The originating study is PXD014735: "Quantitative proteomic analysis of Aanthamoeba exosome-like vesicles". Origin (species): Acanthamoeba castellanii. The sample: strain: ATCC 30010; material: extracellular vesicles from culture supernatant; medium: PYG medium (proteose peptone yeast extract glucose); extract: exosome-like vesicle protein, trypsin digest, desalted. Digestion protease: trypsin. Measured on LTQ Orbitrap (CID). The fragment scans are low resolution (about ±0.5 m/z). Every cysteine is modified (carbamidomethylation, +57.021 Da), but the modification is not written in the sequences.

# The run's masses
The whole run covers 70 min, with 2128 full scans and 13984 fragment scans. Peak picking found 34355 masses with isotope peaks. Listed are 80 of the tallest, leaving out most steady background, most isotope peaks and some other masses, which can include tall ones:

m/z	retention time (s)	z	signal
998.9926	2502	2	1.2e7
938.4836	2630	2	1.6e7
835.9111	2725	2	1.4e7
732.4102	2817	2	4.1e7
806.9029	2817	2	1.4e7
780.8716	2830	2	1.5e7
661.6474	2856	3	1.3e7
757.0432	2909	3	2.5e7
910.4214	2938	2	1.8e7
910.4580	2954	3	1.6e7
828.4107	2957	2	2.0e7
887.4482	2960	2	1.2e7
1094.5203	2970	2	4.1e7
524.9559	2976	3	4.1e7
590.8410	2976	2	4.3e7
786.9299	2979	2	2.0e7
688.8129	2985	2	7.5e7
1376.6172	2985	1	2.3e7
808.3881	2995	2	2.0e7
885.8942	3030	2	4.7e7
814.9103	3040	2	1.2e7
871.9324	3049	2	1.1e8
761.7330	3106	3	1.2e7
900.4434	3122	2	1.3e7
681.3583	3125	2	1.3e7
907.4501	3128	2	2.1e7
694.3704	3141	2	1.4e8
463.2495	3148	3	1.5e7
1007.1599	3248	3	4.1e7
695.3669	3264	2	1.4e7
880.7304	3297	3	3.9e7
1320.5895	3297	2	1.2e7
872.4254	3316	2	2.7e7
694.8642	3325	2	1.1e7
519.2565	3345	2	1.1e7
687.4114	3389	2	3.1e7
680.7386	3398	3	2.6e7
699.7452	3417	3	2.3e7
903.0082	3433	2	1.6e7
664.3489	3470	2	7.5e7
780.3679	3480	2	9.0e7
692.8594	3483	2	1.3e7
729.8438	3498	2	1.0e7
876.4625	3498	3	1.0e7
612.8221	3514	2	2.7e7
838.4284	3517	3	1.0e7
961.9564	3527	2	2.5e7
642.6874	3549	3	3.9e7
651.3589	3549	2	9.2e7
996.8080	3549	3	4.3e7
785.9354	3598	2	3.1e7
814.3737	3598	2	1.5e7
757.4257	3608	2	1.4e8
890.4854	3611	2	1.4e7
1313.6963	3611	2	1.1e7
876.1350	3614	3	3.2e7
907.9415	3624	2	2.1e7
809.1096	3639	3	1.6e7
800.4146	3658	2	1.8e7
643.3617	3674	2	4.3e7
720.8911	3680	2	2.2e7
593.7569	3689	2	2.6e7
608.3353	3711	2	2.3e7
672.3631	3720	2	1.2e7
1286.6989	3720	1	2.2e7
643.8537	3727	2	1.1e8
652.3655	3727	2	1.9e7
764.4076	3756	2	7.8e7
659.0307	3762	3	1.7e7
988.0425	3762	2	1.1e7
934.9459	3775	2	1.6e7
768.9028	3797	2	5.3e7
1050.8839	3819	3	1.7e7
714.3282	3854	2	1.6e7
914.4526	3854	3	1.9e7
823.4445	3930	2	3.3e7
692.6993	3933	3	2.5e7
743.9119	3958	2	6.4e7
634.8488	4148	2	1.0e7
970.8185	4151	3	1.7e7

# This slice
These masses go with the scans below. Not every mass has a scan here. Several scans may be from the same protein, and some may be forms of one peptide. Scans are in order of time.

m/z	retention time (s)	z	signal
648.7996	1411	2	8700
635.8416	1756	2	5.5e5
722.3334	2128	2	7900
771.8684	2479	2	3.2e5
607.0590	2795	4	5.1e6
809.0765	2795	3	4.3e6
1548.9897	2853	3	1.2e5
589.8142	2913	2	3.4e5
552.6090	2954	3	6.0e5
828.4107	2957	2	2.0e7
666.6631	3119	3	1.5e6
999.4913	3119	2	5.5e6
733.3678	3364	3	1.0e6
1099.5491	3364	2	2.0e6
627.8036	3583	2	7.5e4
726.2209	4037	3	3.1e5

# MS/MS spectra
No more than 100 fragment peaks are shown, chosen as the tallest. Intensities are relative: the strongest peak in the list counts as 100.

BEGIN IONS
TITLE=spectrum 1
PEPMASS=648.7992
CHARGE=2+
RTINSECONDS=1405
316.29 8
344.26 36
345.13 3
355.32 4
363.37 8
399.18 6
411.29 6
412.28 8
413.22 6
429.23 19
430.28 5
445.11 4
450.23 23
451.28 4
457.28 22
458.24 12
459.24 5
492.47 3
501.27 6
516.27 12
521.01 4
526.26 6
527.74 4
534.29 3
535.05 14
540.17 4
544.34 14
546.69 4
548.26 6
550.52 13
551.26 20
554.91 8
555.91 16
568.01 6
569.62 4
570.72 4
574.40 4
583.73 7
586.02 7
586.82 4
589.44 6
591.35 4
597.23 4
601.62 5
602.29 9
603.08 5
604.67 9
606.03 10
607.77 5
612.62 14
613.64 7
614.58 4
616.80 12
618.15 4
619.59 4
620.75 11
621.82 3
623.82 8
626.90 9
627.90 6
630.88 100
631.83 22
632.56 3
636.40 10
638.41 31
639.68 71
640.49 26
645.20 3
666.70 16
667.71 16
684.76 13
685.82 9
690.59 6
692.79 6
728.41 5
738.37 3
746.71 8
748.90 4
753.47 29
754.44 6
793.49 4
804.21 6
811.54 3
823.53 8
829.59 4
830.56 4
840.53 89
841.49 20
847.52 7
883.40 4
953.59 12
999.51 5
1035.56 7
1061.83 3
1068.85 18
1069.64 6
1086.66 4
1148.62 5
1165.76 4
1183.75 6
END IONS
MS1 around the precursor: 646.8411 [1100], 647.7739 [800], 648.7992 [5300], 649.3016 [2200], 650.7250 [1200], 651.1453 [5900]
Assigned peaks: 363.37: y3 +TSR, 450.23: y4 +S, 551.26: y5 +T, 638.41: y6 +S, 753.47: y7 +D, 840.53: y8 +S, 953.59: y9 +L, 535.05: y10++ +D, 344.26: b3 +LDD, 457.28: b4 +L, 544.34: b5 +S, 847.52: b8 +DST, 1035.56: b10 +ST, 728.41: b7-H2O, 316.29: a3, 516.27: a5, 639.68: parent-H2O++, 451.28: y4 isotope, 754.44: y7 isotope, 841.49: y8 isotope
Sequence: LDDLSDSTSTSR
Conf.: confident
From: Leucine-binding protein domain-containing protein (ACA1_279470, L8H749)

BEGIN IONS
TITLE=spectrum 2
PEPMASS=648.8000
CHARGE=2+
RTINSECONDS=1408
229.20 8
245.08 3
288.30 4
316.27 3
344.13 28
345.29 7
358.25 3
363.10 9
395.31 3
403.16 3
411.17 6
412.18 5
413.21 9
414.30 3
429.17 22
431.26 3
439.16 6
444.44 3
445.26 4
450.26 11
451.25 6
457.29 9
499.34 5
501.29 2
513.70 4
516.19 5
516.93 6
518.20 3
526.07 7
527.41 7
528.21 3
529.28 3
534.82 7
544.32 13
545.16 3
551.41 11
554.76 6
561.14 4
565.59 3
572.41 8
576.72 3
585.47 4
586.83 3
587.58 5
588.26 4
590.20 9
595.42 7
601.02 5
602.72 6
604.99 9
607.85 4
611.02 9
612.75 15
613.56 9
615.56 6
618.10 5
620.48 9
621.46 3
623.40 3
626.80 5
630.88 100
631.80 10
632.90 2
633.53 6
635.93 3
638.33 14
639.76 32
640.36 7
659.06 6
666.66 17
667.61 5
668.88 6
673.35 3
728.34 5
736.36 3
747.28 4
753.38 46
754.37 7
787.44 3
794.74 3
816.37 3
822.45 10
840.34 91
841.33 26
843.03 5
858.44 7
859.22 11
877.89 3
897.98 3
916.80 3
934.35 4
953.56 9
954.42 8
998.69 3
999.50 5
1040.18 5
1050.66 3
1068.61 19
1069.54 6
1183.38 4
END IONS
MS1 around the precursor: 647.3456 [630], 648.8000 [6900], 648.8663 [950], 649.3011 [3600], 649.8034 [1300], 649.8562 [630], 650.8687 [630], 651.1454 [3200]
Same precursor as scan 1 and at about the same time. Recurring here: scan 1's b5, y3, y4, y5, y6, y7, y8 and y9.
Assigned peaks: 363.10: y3 +TSR, 450.26: y4 +S, 551.41: y5 +T, 638.33: y6 +S, 753.38: y7 +D, 840.34: y8 +S, 953.56: y9 +L, 1068.61: y10 +D, 229.20: b2 +LD, 344.13: b3 +D, 457.29: b4 +L, 544.32: b5 +S, 934.35: b9, 620.48: y6-H2O, 736.36: y7-NH3, 822.45: y8-H2O, 439.16: b4-H2O, 728.34: b7-H2O, 316.27: a3, 429.17: a4, 639.76: parent-H2O++, 545.16: b5 isotope, 754.37: y7 isotope, 841.33: y8 isotope, 1069.54: y10 isotope
Sequence: LDDLSDSTSTSR
Conf.: confident
From: Leucine-binding protein domain-containing protein (ACA1_279470, L8H749)

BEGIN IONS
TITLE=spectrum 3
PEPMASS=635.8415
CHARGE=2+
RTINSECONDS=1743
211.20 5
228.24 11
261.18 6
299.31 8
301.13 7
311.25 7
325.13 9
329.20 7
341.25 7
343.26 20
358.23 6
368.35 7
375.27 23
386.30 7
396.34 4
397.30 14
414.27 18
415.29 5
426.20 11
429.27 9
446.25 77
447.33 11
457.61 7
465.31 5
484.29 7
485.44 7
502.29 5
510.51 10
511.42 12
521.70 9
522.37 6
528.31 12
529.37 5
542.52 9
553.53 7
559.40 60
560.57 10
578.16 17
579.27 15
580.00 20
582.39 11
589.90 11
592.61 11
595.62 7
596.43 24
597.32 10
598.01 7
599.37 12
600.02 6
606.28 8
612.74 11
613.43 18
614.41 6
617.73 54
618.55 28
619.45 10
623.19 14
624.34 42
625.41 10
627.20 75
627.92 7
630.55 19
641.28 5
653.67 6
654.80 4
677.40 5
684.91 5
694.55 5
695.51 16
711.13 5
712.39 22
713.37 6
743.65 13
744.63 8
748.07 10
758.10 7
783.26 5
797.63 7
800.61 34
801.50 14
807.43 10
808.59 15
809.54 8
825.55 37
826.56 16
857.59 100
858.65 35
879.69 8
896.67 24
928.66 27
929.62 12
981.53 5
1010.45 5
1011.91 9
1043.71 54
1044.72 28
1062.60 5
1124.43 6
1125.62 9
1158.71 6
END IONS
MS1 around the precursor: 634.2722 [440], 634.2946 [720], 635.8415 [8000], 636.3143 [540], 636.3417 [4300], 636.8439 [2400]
Assigned peaks: 261.18: y2 +NK, 375.27: y3 +N, 446.25: y4 +A, 559.40: y5 +L, 630.55: y6 +A, 743.65: y7 +I, 800.61: y8 +G, 857.59: y9 +G, 928.66: y10 +A, 1043.71: y11 +D, 522.37: y11++, 228.24: b2 +IN, 343.26: b3 +D, 414.27: b4 +A, 528.31: b6 +GG, 641.28: b7 +I, 712.39: b8 +A, 825.55: b9 +L, 896.67: b10 +A, 358.23: y3-NH3, 211.20: b2-NH3, 396.34: b4-H2O, 397.30: b4-NH3, 624.34: b7-NH3, 694.55: b8-H2O, 695.51: b8-NH3, 808.59: b9-NH3, 386.30: a4, 429.27: y4-NH3 or y9++, 613.43: y6-NH3 or a7, 627.20: parent-H2O++, 415.29: b4 isotope, 447.33: y4 isotope, 529.37: b6 isotope, 560.57: y5 isotope, 625.41: b7-NH3 isotope, 713.37: b8 isotope, 744.63: y7 isotope, 801.50: y8 isotope, 809.54: b9-NH3 isotope, 826.56: b9 isotope, 858.65: y9 isotope, 929.62: y10 isotope, 1044.72: y11 isotope
Sequence: INDAGGIALANNK
Conf.: confident
From: Leucine-binding protein domain-containing protein (ACA1_279470, L8H749)

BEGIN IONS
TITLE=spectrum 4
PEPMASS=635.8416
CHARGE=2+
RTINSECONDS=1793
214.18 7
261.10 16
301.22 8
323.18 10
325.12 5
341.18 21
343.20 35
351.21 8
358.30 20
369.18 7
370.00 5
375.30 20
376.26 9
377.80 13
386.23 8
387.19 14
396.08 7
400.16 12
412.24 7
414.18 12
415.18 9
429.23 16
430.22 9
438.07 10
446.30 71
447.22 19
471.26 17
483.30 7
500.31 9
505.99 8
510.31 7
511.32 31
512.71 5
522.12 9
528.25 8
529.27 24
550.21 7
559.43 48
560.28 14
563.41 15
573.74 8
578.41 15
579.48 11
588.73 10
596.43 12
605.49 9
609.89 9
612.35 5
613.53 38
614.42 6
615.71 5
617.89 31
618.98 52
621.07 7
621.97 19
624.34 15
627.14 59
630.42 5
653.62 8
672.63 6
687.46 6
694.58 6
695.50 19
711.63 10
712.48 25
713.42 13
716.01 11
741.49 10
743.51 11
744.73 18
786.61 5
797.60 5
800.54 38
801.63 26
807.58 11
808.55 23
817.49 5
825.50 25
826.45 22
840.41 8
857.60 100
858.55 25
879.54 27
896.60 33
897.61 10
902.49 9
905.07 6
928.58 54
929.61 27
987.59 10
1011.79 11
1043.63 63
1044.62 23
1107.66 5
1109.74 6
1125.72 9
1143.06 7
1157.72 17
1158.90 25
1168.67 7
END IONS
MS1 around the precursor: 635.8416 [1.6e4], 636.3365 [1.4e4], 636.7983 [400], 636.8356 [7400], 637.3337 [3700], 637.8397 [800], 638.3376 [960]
The same precursor as scan 3. Shared peaks include scan 3's y4, y5, y6, y7, y8, y9, y10 and y11.
Assigned peaks: 261.10: y2 +NK, 375.30: y3 +N, 446.30: y4 +A, 559.43: y5 +L, 630.42: y6 +A, 743.51: y7 +I, 800.54: y8 +G, 857.60: y9 +G, 928.58: y10 +A, 1043.63: y11 +D, 1157.72: y12 +N, 343.20: b3 +IND, 414.18: b4 +A, 471.26: b5 +G, 528.25: b6 +G, 712.48: b8 +IA, 825.50: b9 +L, 896.60: b10 +A, 325.12: b3-H2O, 510.31: b6-H2O, 511.32: b6-NH3, 624.34: b7-NH3, 694.58: b8-H2O, 695.50: b8-NH3, 807.58: b9-H2O, 808.55: b9-NH3, 879.54: b10-NH3, 1107.66: b12-NH3, 386.23: a4, 500.31: a6, 797.60: a9, 429.23: y9++ or y4-NH3, 627.14: parent-H2O++, 447.22: y4 isotope, 560.28: y5 isotope, 713.42: b8 isotope, 858.55: y9 isotope, 897.61: b10 isotope, 929.61: y10 isotope, 1044.62: y11 isotope
Sequence: INDAGGIALANNK
Conf.: confident
From: Leucine-binding protein domain-containing protein (ACA1_279470, L8H749)

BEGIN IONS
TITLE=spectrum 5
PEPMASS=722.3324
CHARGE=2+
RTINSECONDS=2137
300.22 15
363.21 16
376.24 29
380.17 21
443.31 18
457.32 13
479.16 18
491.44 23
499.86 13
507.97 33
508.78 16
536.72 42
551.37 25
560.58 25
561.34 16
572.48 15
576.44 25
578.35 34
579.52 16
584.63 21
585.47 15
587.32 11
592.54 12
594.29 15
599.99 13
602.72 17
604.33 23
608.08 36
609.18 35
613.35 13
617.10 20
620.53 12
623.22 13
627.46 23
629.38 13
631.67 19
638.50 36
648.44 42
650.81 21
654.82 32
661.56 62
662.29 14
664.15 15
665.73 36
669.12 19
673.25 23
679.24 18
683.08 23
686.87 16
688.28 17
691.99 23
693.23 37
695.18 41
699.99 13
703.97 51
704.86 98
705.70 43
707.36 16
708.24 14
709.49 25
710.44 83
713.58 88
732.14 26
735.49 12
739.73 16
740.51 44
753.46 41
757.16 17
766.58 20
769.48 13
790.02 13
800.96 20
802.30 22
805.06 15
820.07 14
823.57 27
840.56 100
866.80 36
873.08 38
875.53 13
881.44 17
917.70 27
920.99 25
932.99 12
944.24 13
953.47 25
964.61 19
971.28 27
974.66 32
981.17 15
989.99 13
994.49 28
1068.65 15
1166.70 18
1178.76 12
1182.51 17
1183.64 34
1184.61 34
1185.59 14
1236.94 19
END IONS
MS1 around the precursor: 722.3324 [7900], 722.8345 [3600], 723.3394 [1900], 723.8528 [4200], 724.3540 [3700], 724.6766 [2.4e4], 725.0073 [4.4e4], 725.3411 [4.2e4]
Relative to scan 2, this peptide measures about 147.06 Da heavier. Recurring here: scan 2's y3, y5, y6, y7, y8, y9 and y10. Shifted by that mass: that scan's b2 to 376.24 (b3 here), b3 to 491.44 (b4 here), b4 to 604.33 (b5 here).
Assigned peaks: 363.21: y3 +TSR, 551.37: y5 +TS, 638.50: y6 +S, 753.46: y7 +D, 840.56: y8 +S, 953.47: y9 +L, 1068.65: y10 +D, 1183.64: y11 +D, 592.54: y11++, 376.24: b3 +FLD, 491.44: b4 +D, 604.33: b5 +L, 994.49: b9, 1182.51: b11 +ST, 875.53: b8-H2O, 576.44: a5, 713.58: parent-H2O++
Sequence: FLDDLSDSTSTSR
Conf.: confident
From: Leucine-binding protein domain-containing protein (ACA1_279470, L8H749)

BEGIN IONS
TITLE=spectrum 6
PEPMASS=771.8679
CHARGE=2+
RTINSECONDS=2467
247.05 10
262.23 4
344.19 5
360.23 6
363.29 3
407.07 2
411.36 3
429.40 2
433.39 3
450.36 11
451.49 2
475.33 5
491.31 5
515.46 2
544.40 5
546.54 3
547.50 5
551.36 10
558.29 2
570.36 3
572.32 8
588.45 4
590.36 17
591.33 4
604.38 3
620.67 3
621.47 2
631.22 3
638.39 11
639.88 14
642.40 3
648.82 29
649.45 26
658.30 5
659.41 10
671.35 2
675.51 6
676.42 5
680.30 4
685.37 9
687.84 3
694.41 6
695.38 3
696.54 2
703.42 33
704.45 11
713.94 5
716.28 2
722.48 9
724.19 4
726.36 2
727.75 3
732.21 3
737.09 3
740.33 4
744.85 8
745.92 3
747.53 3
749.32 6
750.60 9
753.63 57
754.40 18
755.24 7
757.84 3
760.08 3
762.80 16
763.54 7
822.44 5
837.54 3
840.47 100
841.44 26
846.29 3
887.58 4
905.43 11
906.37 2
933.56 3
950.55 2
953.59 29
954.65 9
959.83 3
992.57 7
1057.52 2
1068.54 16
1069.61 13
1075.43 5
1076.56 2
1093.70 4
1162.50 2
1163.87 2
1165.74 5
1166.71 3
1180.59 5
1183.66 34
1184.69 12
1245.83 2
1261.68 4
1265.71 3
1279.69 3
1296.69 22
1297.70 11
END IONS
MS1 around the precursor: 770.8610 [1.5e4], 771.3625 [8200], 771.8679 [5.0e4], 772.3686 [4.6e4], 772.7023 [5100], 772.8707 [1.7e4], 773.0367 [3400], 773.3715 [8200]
Against scan 5, this peptide measures about 99.07 Da heavier. Recurring here: scan 5's y3, y5, y6, y7, y8, y9, y10 and y11. Moved by the same mass: scan 5's b3 to 475.33 (b4 here), b4 to 590.36 (b5 here), b5 to 703.42 (b6 here), b9 to 1093.70 (b10 here).
Assigned peaks: 262.23: y2 +SR, 363.29: y3 +T, 450.36: y4 +S, 551.36: y5 +T, 638.39: y6 +S, 753.63: y7 +D, 840.47: y8 +S, 953.59: y9 +L, 1068.54: y10 +D, 1183.66: y11 +D, 1296.69: y12 +L, 648.82: y12++, 722.48: y13++ +F, 360.23: b3 +VFL, 475.33: b4 +D, 590.36: b5 +D, 703.42: b6 +L, 905.43: b8 +SD, 992.57: b9 +S, 1093.70: b10 +T, 1180.59: b11 +S, 822.44: y8-H2O, 1279.69: y12-NH3, 639.88: y12-H2O++, 572.32: b5-H2O, 685.37: b6-H2O, 887.58: b8-H2O, 1162.50: b11-H2O, 675.51: a6, 762.80: parent-H2O++, 451.49: y4 isotope, 591.33: b5 isotope, 704.45: b6 isotope, 841.44: y8 isotope, 906.37: b8 isotope, 954.65: y9 isotope, 1069.61: y10 isotope, 1184.69: y11 isotope, 1297.70: y12 isotope
Sequence: VFLDDLSDSTSTSR
Conf.: confident
From: Leucine-binding protein domain-containing protein (ACA1_279470, L8H749)

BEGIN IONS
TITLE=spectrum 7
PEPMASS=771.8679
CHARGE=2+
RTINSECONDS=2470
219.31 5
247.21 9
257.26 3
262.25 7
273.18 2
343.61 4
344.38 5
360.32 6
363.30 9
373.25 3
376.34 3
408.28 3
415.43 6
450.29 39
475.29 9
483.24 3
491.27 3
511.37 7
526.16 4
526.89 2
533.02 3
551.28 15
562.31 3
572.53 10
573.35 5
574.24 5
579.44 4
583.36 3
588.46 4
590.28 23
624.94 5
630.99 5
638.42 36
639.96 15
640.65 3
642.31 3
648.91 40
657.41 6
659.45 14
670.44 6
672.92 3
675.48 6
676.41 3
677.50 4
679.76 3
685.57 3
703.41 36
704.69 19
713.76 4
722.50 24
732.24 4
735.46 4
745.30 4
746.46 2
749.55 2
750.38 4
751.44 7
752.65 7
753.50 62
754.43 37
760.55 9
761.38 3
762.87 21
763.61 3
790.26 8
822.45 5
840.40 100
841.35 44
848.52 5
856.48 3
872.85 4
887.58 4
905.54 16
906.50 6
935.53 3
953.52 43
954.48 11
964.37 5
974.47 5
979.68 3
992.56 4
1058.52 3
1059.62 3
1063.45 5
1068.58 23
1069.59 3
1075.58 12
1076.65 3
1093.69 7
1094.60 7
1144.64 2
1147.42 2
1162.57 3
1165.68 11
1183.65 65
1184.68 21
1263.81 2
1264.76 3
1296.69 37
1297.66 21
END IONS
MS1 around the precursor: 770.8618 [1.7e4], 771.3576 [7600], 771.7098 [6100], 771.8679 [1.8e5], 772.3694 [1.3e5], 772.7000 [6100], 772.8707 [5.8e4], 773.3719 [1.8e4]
Same precursor as scan 6 and at about the same time. Shared peaks include scan 6's y7, y8, y9, y10, y11, y12, y12++ and y13++.
Assigned peaks: 262.25: y2 +SR, 363.30: y3 +T, 450.29: y4 +S, 551.28: y5 +T, 638.42: y6 +S, 753.50: y7 +D, 840.40: y8 +S, 953.52: y9 +L, 1068.58: y10 +D, 1183.65: y11 +D, 1296.69: y12 +L, 648.91: y12++, 722.50: y13++ +F, 247.21: b2 +VF, 360.32: b3 +L, 475.29: b4 +D, 590.28: b5 +D, 703.41: b6 +L, 905.54: b8 +SD, 992.56: b9 +S, 1093.69: b10 +T, 735.46: y7-H2O, 822.45: y8-H2O, 935.53: y9-H2O, 639.96: y12-H2O++, 887.58: b8-H2O, 974.47: b9-H2O, 1075.58: b10-H2O, 1162.57: b11-H2O, 219.31: a2, 562.31: a5, 675.48: a6, 762.87: parent-H2O++, 754.43: y7 isotope, 841.35: y8 isotope, 906.50: b8 isotope, 954.48: y9 isotope, 1069.59: y10 isotope, 1076.65: b10-H2O isotope, 1184.68: y11 isotope, 1297.66: y12 isotope
Sequence: VFLDDLSDSTSTSR
Conf.: confident
From: Leucine-binding protein domain-containing protein (ACA1_279470, L8H749)

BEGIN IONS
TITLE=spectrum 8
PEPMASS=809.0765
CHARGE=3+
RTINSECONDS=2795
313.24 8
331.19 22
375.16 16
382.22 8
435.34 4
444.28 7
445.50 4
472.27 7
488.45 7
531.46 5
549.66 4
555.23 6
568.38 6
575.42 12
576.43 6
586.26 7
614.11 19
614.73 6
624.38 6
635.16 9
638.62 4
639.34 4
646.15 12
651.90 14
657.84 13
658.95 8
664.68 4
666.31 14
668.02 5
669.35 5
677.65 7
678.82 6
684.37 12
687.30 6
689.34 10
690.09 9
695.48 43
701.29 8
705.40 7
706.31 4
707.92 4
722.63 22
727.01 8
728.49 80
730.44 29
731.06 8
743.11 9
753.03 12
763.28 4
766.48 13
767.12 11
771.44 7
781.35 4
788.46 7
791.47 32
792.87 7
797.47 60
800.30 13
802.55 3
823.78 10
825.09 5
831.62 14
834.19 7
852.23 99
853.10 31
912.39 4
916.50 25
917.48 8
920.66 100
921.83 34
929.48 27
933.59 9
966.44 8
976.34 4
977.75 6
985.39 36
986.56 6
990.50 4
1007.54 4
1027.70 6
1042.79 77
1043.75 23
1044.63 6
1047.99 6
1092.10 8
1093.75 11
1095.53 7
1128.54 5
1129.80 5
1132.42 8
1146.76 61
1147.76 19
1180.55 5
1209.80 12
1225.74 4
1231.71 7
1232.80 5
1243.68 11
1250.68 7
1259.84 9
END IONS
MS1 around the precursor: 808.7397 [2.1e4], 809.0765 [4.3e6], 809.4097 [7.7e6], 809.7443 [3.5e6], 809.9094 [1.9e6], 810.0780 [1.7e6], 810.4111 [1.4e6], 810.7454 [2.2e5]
Assigned peaks: 331.19: y2 +RR, 791.47: y6, 730.44: y14++, 823.78: y16++ +AD, 852.23: y17++ +G, 920.66: y18++ +H, 614.11: y18+++, 985.39: y19++ +E, 1042.79: y20++ +D, 1092.10: y21++ +V, 728.49: y21+++, 586.26: b5, 966.44: b9, 990.50: b20++, 1047.99: b21++ +D, 313.24: y2-H2O, 705.40: b6-H2O, 706.31: b6-H2O isotope
Sequence: ELVDEHGADALVVASAGFTPDRR
Conf.: confident
From: Leucine-binding protein domain-containing protein (ACA1_279470, L8H749)

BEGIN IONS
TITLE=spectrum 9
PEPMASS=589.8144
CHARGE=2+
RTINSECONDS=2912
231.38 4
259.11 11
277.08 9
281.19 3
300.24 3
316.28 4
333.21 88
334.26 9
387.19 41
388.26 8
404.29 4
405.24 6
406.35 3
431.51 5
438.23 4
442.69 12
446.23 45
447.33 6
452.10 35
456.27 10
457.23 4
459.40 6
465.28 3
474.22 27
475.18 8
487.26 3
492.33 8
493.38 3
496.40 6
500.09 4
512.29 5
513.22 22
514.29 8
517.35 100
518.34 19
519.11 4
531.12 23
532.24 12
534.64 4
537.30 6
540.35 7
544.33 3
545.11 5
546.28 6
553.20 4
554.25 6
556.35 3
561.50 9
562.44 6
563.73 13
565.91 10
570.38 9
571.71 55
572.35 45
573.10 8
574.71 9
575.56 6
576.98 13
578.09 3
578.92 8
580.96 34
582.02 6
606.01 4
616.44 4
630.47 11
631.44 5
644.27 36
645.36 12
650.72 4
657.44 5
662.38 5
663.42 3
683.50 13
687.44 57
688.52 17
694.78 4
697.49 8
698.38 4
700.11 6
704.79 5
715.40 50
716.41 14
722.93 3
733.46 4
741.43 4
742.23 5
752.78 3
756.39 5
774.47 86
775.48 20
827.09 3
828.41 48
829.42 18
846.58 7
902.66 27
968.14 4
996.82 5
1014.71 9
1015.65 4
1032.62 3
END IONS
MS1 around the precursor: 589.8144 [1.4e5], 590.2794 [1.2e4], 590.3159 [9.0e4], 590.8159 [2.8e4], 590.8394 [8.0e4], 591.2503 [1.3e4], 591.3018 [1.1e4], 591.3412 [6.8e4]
Assigned peaks: 333.21: y2 +WK, 446.23: y3 +I, 517.35: y4 +A, 630.47: y5 +L, 687.44: y6 +G, 774.47: y7 +S, 902.66: y8 +Q, 452.10: y8++, 277.08: b2 +EF, 405.24: b3 +Q, 492.33: b4 +S, 662.38: b6 +GL, 733.46: b7 +A, 846.58: b8 +I, 259.11: b2-H2O, 387.19: b3-H2O, 474.22: b4-H2O, 644.27: b6-H2O, 715.40: b7-H2O, 828.41: b8-H2O, 580.96: parent-H2O++, 447.33: y3 isotope, 493.38: b4 isotope, 518.34: y4 isotope, 631.44: y5 isotope, 645.36: b6-H2O isotope, 688.52: y6 isotope, 716.41: b7-H2O isotope, 775.48: y7 isotope
Sequence: EFQSGLAIWK
Conf.: confident
From: Leucine-binding protein domain-containing protein (ACA1_279470, L8H749)

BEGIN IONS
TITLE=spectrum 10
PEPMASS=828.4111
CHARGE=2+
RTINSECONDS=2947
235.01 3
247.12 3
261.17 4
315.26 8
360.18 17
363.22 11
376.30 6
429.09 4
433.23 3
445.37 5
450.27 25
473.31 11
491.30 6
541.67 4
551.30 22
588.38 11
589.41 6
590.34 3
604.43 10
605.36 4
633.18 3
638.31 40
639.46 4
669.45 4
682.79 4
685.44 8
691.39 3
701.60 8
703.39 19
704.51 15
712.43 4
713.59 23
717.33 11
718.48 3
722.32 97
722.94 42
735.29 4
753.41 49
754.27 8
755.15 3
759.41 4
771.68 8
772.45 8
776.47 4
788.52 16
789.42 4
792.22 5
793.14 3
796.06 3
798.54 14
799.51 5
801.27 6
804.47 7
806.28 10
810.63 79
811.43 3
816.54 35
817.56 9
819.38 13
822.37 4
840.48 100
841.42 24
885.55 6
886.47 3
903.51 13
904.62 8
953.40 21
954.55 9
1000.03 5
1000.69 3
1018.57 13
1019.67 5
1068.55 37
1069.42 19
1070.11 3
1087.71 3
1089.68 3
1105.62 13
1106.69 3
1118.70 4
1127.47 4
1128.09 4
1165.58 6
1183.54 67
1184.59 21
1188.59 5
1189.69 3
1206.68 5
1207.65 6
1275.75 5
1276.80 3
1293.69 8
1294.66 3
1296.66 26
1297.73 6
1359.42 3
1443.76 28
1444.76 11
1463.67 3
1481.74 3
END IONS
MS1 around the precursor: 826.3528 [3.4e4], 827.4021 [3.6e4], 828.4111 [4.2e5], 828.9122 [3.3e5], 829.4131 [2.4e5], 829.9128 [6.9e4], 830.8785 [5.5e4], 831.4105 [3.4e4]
Compared with scan 6, the neutral mass is about 113.09 Da heavier. The peaks in common include scan 6's y6, y7, y8, y9, y10, y11, y12 and y13++. Shifted by that mass: scan 6's b3 to 473.31 (b4 here), b4 to 588.38 (b5 here), b5 to 703.39 (b6 here), b6 to 816.54 (b7 here), b8 to 1018.57 (b9 here).
Assigned peaks: 363.22: y3 +TSR, 450.27: y4 +S, 551.30: y5 +T, 638.31: y6 +S, 753.41: y7 +D, 840.48: y8 +S, 953.40: y9 +L, 1068.55: y10 +D, 1183.54: y11 +D, 1296.66: y12 +L, 1443.76: y13 +F, 722.32: y13++, 360.18: b3 +LVF, 473.31: b4 +L, 588.38: b5 +D, 703.39: b6 +D, 816.54: b7 +L, 903.51: b8 +S, 1018.57: b9 +D, 1105.62: b10 +S, 1206.68: b11 +T, 1293.69: b12 +S, 1481.74: b14 +TS, 433.23: y4-NH3, 735.29: y7-H2O, 822.37: y8-H2O, 1165.58: y11-H2O, 713.59: y13-H2O++, 685.44: b6-H2O, 798.54: b7-H2O, 885.55: b8-H2O, 1188.59: b11-H2O, 1463.67: b14-H2O, 445.37: a4, 788.52: a7, 819.38: parent-H2O++, 639.46: y6 isotope, 754.27: y7 isotope, 799.51: b7-H2O isotope, 817.56: b7 isotope, 841.42: y8 isotope, 886.47: b8-H2O isotope, 904.62: b8 isotope, 954.55: y9 isotope, 1019.67: b9 isotope, 1069.42: y10 isotope, 1106.69: b10 isotope, 1184.59: y11 isotope, 1189.69: b11-H2O isotope, 1294.66: b12 isotope, 1297.73: y12 isotope, 1444.76: y13 isotope
Sequence: LVFLDDLSDSTSTSR
Conf.: confident
From: Leucine-binding protein domain-containing protein (ACA1_279470, L8H749)

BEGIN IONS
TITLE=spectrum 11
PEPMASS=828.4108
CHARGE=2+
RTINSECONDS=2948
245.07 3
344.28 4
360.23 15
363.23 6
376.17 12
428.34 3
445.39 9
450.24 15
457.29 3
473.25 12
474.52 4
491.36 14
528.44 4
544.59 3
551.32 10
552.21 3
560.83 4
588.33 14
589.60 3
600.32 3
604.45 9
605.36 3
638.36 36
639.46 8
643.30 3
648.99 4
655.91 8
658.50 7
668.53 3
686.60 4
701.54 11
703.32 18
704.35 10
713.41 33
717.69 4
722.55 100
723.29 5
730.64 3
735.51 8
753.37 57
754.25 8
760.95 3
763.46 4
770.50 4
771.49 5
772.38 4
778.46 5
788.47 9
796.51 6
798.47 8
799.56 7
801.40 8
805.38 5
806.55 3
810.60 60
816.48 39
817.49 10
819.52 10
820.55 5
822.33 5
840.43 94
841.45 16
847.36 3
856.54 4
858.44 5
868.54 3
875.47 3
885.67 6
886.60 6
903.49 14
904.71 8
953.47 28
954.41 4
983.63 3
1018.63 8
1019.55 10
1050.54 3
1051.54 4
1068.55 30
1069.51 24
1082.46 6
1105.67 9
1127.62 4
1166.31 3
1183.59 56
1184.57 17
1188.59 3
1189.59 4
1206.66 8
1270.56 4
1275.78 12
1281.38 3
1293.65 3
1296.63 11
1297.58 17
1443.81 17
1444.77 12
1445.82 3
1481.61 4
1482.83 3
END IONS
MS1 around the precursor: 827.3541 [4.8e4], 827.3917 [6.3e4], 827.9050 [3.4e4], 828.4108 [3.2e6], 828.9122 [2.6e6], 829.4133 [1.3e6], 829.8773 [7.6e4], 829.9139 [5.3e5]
Same precursor as scan 10 and at about the same time. The peaks in common include scan 10's y7, y8, y9, y10, y11, y12, y13 and y13++.
Assigned peaks: 363.23: y3 +TSR, 450.24: y4 +S, 551.32: y5 +T, 638.36: y6 +S, 753.37: y7 +D, 840.43: y8 +S, 953.47: y9 +L, 1068.55: y10 +D, 1183.59: y11 +D, 1296.63: y12 +L, 1443.81: y13 +F, 722.55: y13++, 360.23: b3 +LVF, 473.25: b4 +L, 588.33: b5 +D, 703.32: b6 +D, 816.48: b7 +L, 903.49: b8 +S, 1018.63: b9 +D, 1105.67: b10 +S, 1206.66: b11 +T, 1293.65: b12 +S, 1481.61: b14 +TS, 245.07: y2-NH3, 822.33: y8-H2O, 1050.54: y10-H2O, 1051.54: y10-NH3, 713.41: y13-H2O++, 798.47: b7-H2O, 1188.59: b11-H2O, 445.39: a4, 788.47: a7, 875.47: a8, 819.52: parent-H2O++, 552.21: y5 isotope, 639.46: y6 isotope, 704.35: b6 isotope, 754.25: y7 isotope, 817.49: b7 isotope, 841.45: y8 isotope, 954.41: y9 isotope, 1069.51: y10 isotope, 1184.57: y11 isotope, 1444.77: y13 isotope
Sequence: LVFLDDLSDSTSTSR
Conf.: confident
From: Leucine-binding protein domain-containing protein (ACA1_279470, L8H749)

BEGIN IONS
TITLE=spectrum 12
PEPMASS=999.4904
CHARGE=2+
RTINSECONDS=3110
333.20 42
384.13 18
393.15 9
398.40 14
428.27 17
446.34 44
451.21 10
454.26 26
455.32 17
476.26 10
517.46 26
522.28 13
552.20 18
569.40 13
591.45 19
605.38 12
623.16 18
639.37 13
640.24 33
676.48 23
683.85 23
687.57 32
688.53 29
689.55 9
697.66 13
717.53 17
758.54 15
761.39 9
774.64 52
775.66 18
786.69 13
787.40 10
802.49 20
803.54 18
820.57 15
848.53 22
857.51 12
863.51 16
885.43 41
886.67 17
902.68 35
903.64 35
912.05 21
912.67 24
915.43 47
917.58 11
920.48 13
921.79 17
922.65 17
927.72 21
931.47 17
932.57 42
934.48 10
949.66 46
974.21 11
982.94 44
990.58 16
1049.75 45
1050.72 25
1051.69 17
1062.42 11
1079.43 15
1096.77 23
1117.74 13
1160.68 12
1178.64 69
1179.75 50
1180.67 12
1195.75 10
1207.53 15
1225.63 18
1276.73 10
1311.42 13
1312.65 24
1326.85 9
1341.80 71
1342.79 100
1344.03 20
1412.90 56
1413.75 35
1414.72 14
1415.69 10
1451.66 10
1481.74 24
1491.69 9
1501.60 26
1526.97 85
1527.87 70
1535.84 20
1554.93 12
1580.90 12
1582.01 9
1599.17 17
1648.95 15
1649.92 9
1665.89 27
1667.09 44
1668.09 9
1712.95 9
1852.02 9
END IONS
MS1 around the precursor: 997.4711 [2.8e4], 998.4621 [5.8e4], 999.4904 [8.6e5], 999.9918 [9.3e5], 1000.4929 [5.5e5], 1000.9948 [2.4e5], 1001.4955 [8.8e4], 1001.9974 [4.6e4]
Relative to scan 9, the neutral mass is about 819.35 Da heavier. Shared peaks include that scan's y2, y3, y4, y6, y7 and y8. Shifted by that mass: scan 9's b2 to 1096.77 (b11 here), b6 to 1481.74 (b15 here), b8 to 1665.89 (b17 here).
Assigned peaks: 333.20: y2 +WK, 446.34: y3 +I, 517.46: y4 +A, 687.57: y6 +GL, 774.64: y7 +S, 902.68: y8 +Q, 1049.75: y9 +F, 1178.64: y10 +E, 1341.80: y11 +Y, 1412.90: y12 +A, 1526.97: y13 +N, 885.43: y16++ +GNA, 820.57: b9, 1096.77: b11 +EF, 1481.74: b15, 1665.89: b17 +AI, 1852.02: b18 +W, 1580.90: y14-NH3, 454.26: b6-H2O, 569.40: b7-NH3, 639.37: b8-H2O, 802.49: b9-H2O, 931.47: b10-H2O, 932.57: b10-NH3, 1535.84: b16-NH3, 1648.95: b17-NH3, 990.58: parent-H2O++, 775.66: y7 isotope, 1050.72: y9 isotope, 1179.75: y10 isotope, 1413.75: y12 isotope, 1527.87: y13 isotope, 1582.01: y14-NH3 isotope, 1649.92: b17-NH3 isotope
Sequence: TGAGNANAYEFQSGLAIWK
Conf.: confident
From: Leucine-binding protein domain-containing protein (ACA1_279470, L8H749)

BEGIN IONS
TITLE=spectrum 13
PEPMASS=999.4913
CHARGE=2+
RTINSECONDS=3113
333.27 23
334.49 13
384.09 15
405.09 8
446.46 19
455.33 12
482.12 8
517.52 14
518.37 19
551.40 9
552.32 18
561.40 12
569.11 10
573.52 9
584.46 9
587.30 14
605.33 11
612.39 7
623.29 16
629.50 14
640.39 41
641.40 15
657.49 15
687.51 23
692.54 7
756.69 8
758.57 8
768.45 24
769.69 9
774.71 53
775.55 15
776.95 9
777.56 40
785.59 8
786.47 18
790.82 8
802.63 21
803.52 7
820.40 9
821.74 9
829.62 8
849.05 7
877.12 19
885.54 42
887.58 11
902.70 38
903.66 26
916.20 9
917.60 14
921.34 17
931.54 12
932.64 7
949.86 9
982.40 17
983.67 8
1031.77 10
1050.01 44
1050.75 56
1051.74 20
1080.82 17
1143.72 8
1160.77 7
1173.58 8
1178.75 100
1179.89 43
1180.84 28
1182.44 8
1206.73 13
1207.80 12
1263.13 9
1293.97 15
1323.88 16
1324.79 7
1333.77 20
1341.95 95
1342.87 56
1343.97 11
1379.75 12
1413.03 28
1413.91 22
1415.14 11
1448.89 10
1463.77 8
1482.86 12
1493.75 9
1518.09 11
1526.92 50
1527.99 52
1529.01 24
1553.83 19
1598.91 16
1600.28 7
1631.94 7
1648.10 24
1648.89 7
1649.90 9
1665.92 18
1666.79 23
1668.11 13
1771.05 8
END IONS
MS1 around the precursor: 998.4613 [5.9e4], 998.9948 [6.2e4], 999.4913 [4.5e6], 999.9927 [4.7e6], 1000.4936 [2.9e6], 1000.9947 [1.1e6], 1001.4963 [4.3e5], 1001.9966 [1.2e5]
Same precursor as scan 12 and at about the same time. Shared peaks include that scan's y6, y7, y8, y9, y10, y11, y12 and y13.
Assigned peaks: 333.27: y2 +WK, 446.46: y3 +I, 517.52: y4 +A, 687.51: y6 +GL, 774.71: y7 +S, 902.70: y8 +Q, 1050.01: y9 +F, 1178.75: y10 +E, 1341.95: y11 +Y, 1413.03: y12 +A, 1526.92: y13 +N, 657.49: b8, 820.40: b9 +Y, 1665.92: b17, 612.39: y5-H2O, 756.69: y7-H2O, 1031.77: y9-H2O, 1160.77: y10-H2O, 1323.88: y11-H2O, 455.33: b6-NH3, 640.39: b8-NH3, 802.63: b9-H2O, 931.54: b10-H2O, 1206.73: b12-H2O, 1463.77: b15-H2O, 629.50: a8, 641.40: b8-NH3 isotope, 775.55: y7 isotope, 903.66: y8 isotope, 1179.89: y10 isotope, 1207.80: b12-H2O isotope, 1342.87: y11 isotope, 1413.91: y12 isotope, 1527.99: y13 isotope, 1666.79: b17 isotope
Sequence: TGAGNANAYEFQSGLAIWK
Conf.: confident
From: Leucine-binding protein domain-containing protein (ACA1_279470, L8H749)

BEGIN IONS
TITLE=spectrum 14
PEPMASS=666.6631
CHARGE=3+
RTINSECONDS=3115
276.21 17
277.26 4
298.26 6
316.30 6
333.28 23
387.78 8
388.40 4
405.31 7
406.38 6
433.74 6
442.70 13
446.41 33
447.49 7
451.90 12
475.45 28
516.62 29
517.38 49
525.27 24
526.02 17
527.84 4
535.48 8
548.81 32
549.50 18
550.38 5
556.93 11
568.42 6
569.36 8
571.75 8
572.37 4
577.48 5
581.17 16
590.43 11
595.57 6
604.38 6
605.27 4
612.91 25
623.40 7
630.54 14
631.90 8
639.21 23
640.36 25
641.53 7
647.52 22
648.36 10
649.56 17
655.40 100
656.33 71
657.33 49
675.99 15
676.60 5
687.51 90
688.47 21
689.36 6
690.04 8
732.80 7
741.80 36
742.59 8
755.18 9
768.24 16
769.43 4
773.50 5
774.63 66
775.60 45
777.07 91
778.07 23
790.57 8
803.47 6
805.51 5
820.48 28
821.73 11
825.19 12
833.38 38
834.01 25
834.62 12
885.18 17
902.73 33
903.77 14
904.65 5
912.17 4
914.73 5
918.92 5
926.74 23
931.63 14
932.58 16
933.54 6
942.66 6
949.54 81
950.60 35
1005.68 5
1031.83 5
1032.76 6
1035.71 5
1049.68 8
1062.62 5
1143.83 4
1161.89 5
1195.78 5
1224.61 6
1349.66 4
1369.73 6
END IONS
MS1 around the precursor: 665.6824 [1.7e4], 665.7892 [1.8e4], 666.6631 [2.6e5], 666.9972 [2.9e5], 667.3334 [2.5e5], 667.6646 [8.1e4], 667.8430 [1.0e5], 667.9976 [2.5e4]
The same neutral mass as scan 13, in a different charge state and at about the same time. The peaks in common include that scan's b9, y2, y3, y4, y6, y7, y8 and y9.
Assigned peaks: 333.28: y2 +WK, 446.41: y3 +I, 517.38: y4 +A, 630.54: y5 +L, 687.51: y6 +G, 774.63: y7 +S, 902.73: y8 +Q, 451.90: y8++, 1049.68: y9 +F, 525.27: y9++, 885.18: y16++, 820.48: b9, 949.54: b10 +E, 475.45: b10++, 548.81: b11++ +F, 1224.61: b12 +Q, 612.91: b12++, 741.80: b15++ +SGL, 777.07: b16++ +A, 833.38: b17++ +I, 926.74: b18++ +W, 516.62: y9-H2O++, 581.17: y10-H2O++, 755.18: y13-H2O++, 568.42: b7-H2O, 569.36: b7-NH3, 640.36: b8-NH3, 803.47: b9-NH3, 647.52: b13-H2O++, 675.99: b14-H2O++, 447.49: y3 isotope, 641.53: b8-NH3 isotope, 688.47: y6 isotope, 903.77: y8 isotope, 950.60: b10 isotope
Sequence: TGAGNANAYEFQSGLAIWK
Conf.: confident
From: Leucine-binding protein domain-containing protein (ACA1_279470, L8H749)

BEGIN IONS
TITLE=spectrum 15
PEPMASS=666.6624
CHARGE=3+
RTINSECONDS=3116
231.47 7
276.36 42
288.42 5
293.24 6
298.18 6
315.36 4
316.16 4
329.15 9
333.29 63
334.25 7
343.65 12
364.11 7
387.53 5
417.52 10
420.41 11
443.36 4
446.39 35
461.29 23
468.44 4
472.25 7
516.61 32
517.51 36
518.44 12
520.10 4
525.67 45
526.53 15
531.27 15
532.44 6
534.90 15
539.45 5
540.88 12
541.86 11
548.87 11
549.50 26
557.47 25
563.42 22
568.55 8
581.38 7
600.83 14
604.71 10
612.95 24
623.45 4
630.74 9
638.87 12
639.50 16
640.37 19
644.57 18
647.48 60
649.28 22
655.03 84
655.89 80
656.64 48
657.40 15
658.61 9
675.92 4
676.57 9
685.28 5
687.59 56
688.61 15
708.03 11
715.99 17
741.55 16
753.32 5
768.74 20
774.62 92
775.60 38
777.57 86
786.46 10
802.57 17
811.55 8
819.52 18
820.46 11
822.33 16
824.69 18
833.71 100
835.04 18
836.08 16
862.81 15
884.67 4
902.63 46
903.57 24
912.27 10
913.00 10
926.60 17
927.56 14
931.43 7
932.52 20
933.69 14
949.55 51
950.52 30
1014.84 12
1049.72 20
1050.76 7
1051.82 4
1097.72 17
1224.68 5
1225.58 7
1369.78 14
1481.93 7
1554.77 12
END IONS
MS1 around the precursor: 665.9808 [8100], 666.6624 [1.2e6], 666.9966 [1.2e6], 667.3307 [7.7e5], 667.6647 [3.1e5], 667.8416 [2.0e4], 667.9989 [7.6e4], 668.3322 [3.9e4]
The same neutral mass as scan 12, at another charge and at about the same time. The peaks in common include that scan's b15, y2, y3, y4, y6, y7, y8 and y9.
Assigned peaks: 333.29: y2 +WK, 446.39: y3 +I, 517.51: y4 +A, 687.59: y6 +GL, 774.62: y7 +S, 902.63: y8 +Q, 1049.72: y9 +F, 525.67: y9++, 472.25: b6, 949.55: b10, 548.87: b11++ +F, 1224.68: b12 +Q, 612.95: b12++, 656.64: b13++ +S, 1481.93: b15 +GL, 741.55: b15++, 833.71: b17++ +AI, 926.60: b18++ +W, 315.36: y2-H2O, 884.67: y8-H2O, 516.61: y9-H2O++, 639.50: b8-H2O, 640.37: b8-NH3, 931.43: b10-H2O, 932.52: b10-NH3, 647.48: b13-H2O++, 675.92: b14-H2O++, 824.69: b17-H2O++, 518.44: y4 isotope, 688.61: y6 isotope, 775.60: y7 isotope, 903.57: y8 isotope, 933.69: b10-NH3 isotope, 950.52: b10 isotope, 1050.76: y9 isotope
Sequence: TGAGNANAYEFQSGLAIWK
Conf.: confident
From: Leucine-binding protein domain-containing protein (ACA1_279470, L8H749)

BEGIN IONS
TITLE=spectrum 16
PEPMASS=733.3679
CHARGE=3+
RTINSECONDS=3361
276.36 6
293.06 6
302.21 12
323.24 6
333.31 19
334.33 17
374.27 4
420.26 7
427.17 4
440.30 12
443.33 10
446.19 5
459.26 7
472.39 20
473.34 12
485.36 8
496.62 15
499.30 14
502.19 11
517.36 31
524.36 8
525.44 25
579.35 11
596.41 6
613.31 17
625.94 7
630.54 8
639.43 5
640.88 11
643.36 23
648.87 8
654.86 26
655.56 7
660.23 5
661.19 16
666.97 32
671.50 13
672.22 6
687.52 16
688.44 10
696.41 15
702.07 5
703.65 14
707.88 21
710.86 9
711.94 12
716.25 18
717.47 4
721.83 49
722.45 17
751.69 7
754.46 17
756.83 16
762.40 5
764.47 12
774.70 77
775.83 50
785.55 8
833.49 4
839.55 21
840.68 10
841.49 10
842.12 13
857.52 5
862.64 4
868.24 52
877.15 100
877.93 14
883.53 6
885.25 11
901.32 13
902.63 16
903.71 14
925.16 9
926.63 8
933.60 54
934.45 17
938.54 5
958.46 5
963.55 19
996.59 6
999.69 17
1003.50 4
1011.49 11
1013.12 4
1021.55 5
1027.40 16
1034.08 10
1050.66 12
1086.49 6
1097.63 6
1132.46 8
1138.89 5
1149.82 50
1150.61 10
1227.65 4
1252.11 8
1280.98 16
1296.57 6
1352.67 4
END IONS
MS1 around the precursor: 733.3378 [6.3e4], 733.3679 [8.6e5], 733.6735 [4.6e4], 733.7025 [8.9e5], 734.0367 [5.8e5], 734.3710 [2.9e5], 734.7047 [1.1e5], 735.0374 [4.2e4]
Compared with scan 13, the neutral mass is about 200.11 Da heavier. Shared peaks include that scan's y2, y3, y4, y6, y7 and y8. Moved by the same mass: that scan's b8 to 857.52 (b10 here).
Assigned peaks: 333.31: y2 +WK, 446.19: y3 +I, 517.36: y4 +A, 630.54: y5 +L, 687.52: y6 +G, 774.70: y7 +S, 902.63: y8 +Q, 525.44: y9++ +F, 671.50: y11++ +YE, 885.25: y16++, 999.69: y19++ +TGA, 302.21: b3 +SLT, 857.52: b10, 1149.82: b12 +YE, 1296.57: b13 +F, 648.87: b13++, 877.15: b18++, 933.60: b19++ +I, 839.55: b10-H2O, 420.26: b10-H2O++, 1003.50: b11-NH3, 868.24: b18-H2O++, 775.83: y7 isotope, 840.68: b10-H2O isotope
Sequence: SLTGAGNANAYEFQSGLAIWK
Conf.: confident
From: Leucine-binding protein domain-containing protein (ACA1_279470, L8H749)

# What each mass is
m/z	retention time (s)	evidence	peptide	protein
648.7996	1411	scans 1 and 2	LDDLSDSTSTSR	Leucine-binding protein domain-containing protein (L8H749)
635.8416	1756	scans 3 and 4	INDAGGIALANNK	Leucine-binding protein domain-containing protein (L8H749)
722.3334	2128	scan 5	FLDDLSDSTSTSR	Leucine-binding protein domain-containing protein (L8H749)
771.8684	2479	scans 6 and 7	VFLDDLSDSTSTSR	Leucine-binding protein domain-containing protein (L8H749)
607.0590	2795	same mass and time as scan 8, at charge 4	ELVDEHGADALVVASAGFTPDRR	Leucine-binding protein domain-containing protein (L8H749)
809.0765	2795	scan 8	ELVDEHGADALVVASAGFTPDRR	Leucine-binding protein domain-containing protein (L8H749)
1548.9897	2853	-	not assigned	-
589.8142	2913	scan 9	EFQSGLAIWK	Leucine-binding protein domain-containing protein (L8H749)
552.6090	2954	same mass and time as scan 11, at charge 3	LVFLDDLSDSTSTSR	Leucine-binding protein domain-containing protein (L8H749)
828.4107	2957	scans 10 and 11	LVFLDDLSDSTSTSR	Leucine-binding protein domain-containing protein (L8H749)
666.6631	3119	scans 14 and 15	TGAGNANAYEFQSGLAIWK	Leucine-binding protein domain-containing protein (L8H749)
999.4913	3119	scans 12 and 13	TGAGNANAYEFQSGLAIWK	Leucine-binding protein domain-containing protein (L8H749)
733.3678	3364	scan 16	SLTGAGNANAYEFQSGLAIWK	Leucine-binding protein domain-containing protein (L8H749)
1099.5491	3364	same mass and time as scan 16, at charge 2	SLTGAGNANAYEFQSGLAIWK	Leucine-binding protein domain-containing protein (L8H749)
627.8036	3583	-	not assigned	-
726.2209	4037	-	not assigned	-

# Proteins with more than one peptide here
- Scans 1, 2, 3, 4, 5, 6, 7, 8, 9, 10, 11, 12, 13, 14, 15 and 16: 9 peptides of Leucine-binding protein domain-containing protein (ACA1_279470, L8H749). These scans cover residues 375-395, 398-410, 416-430 and 434-456 of its 586 residues.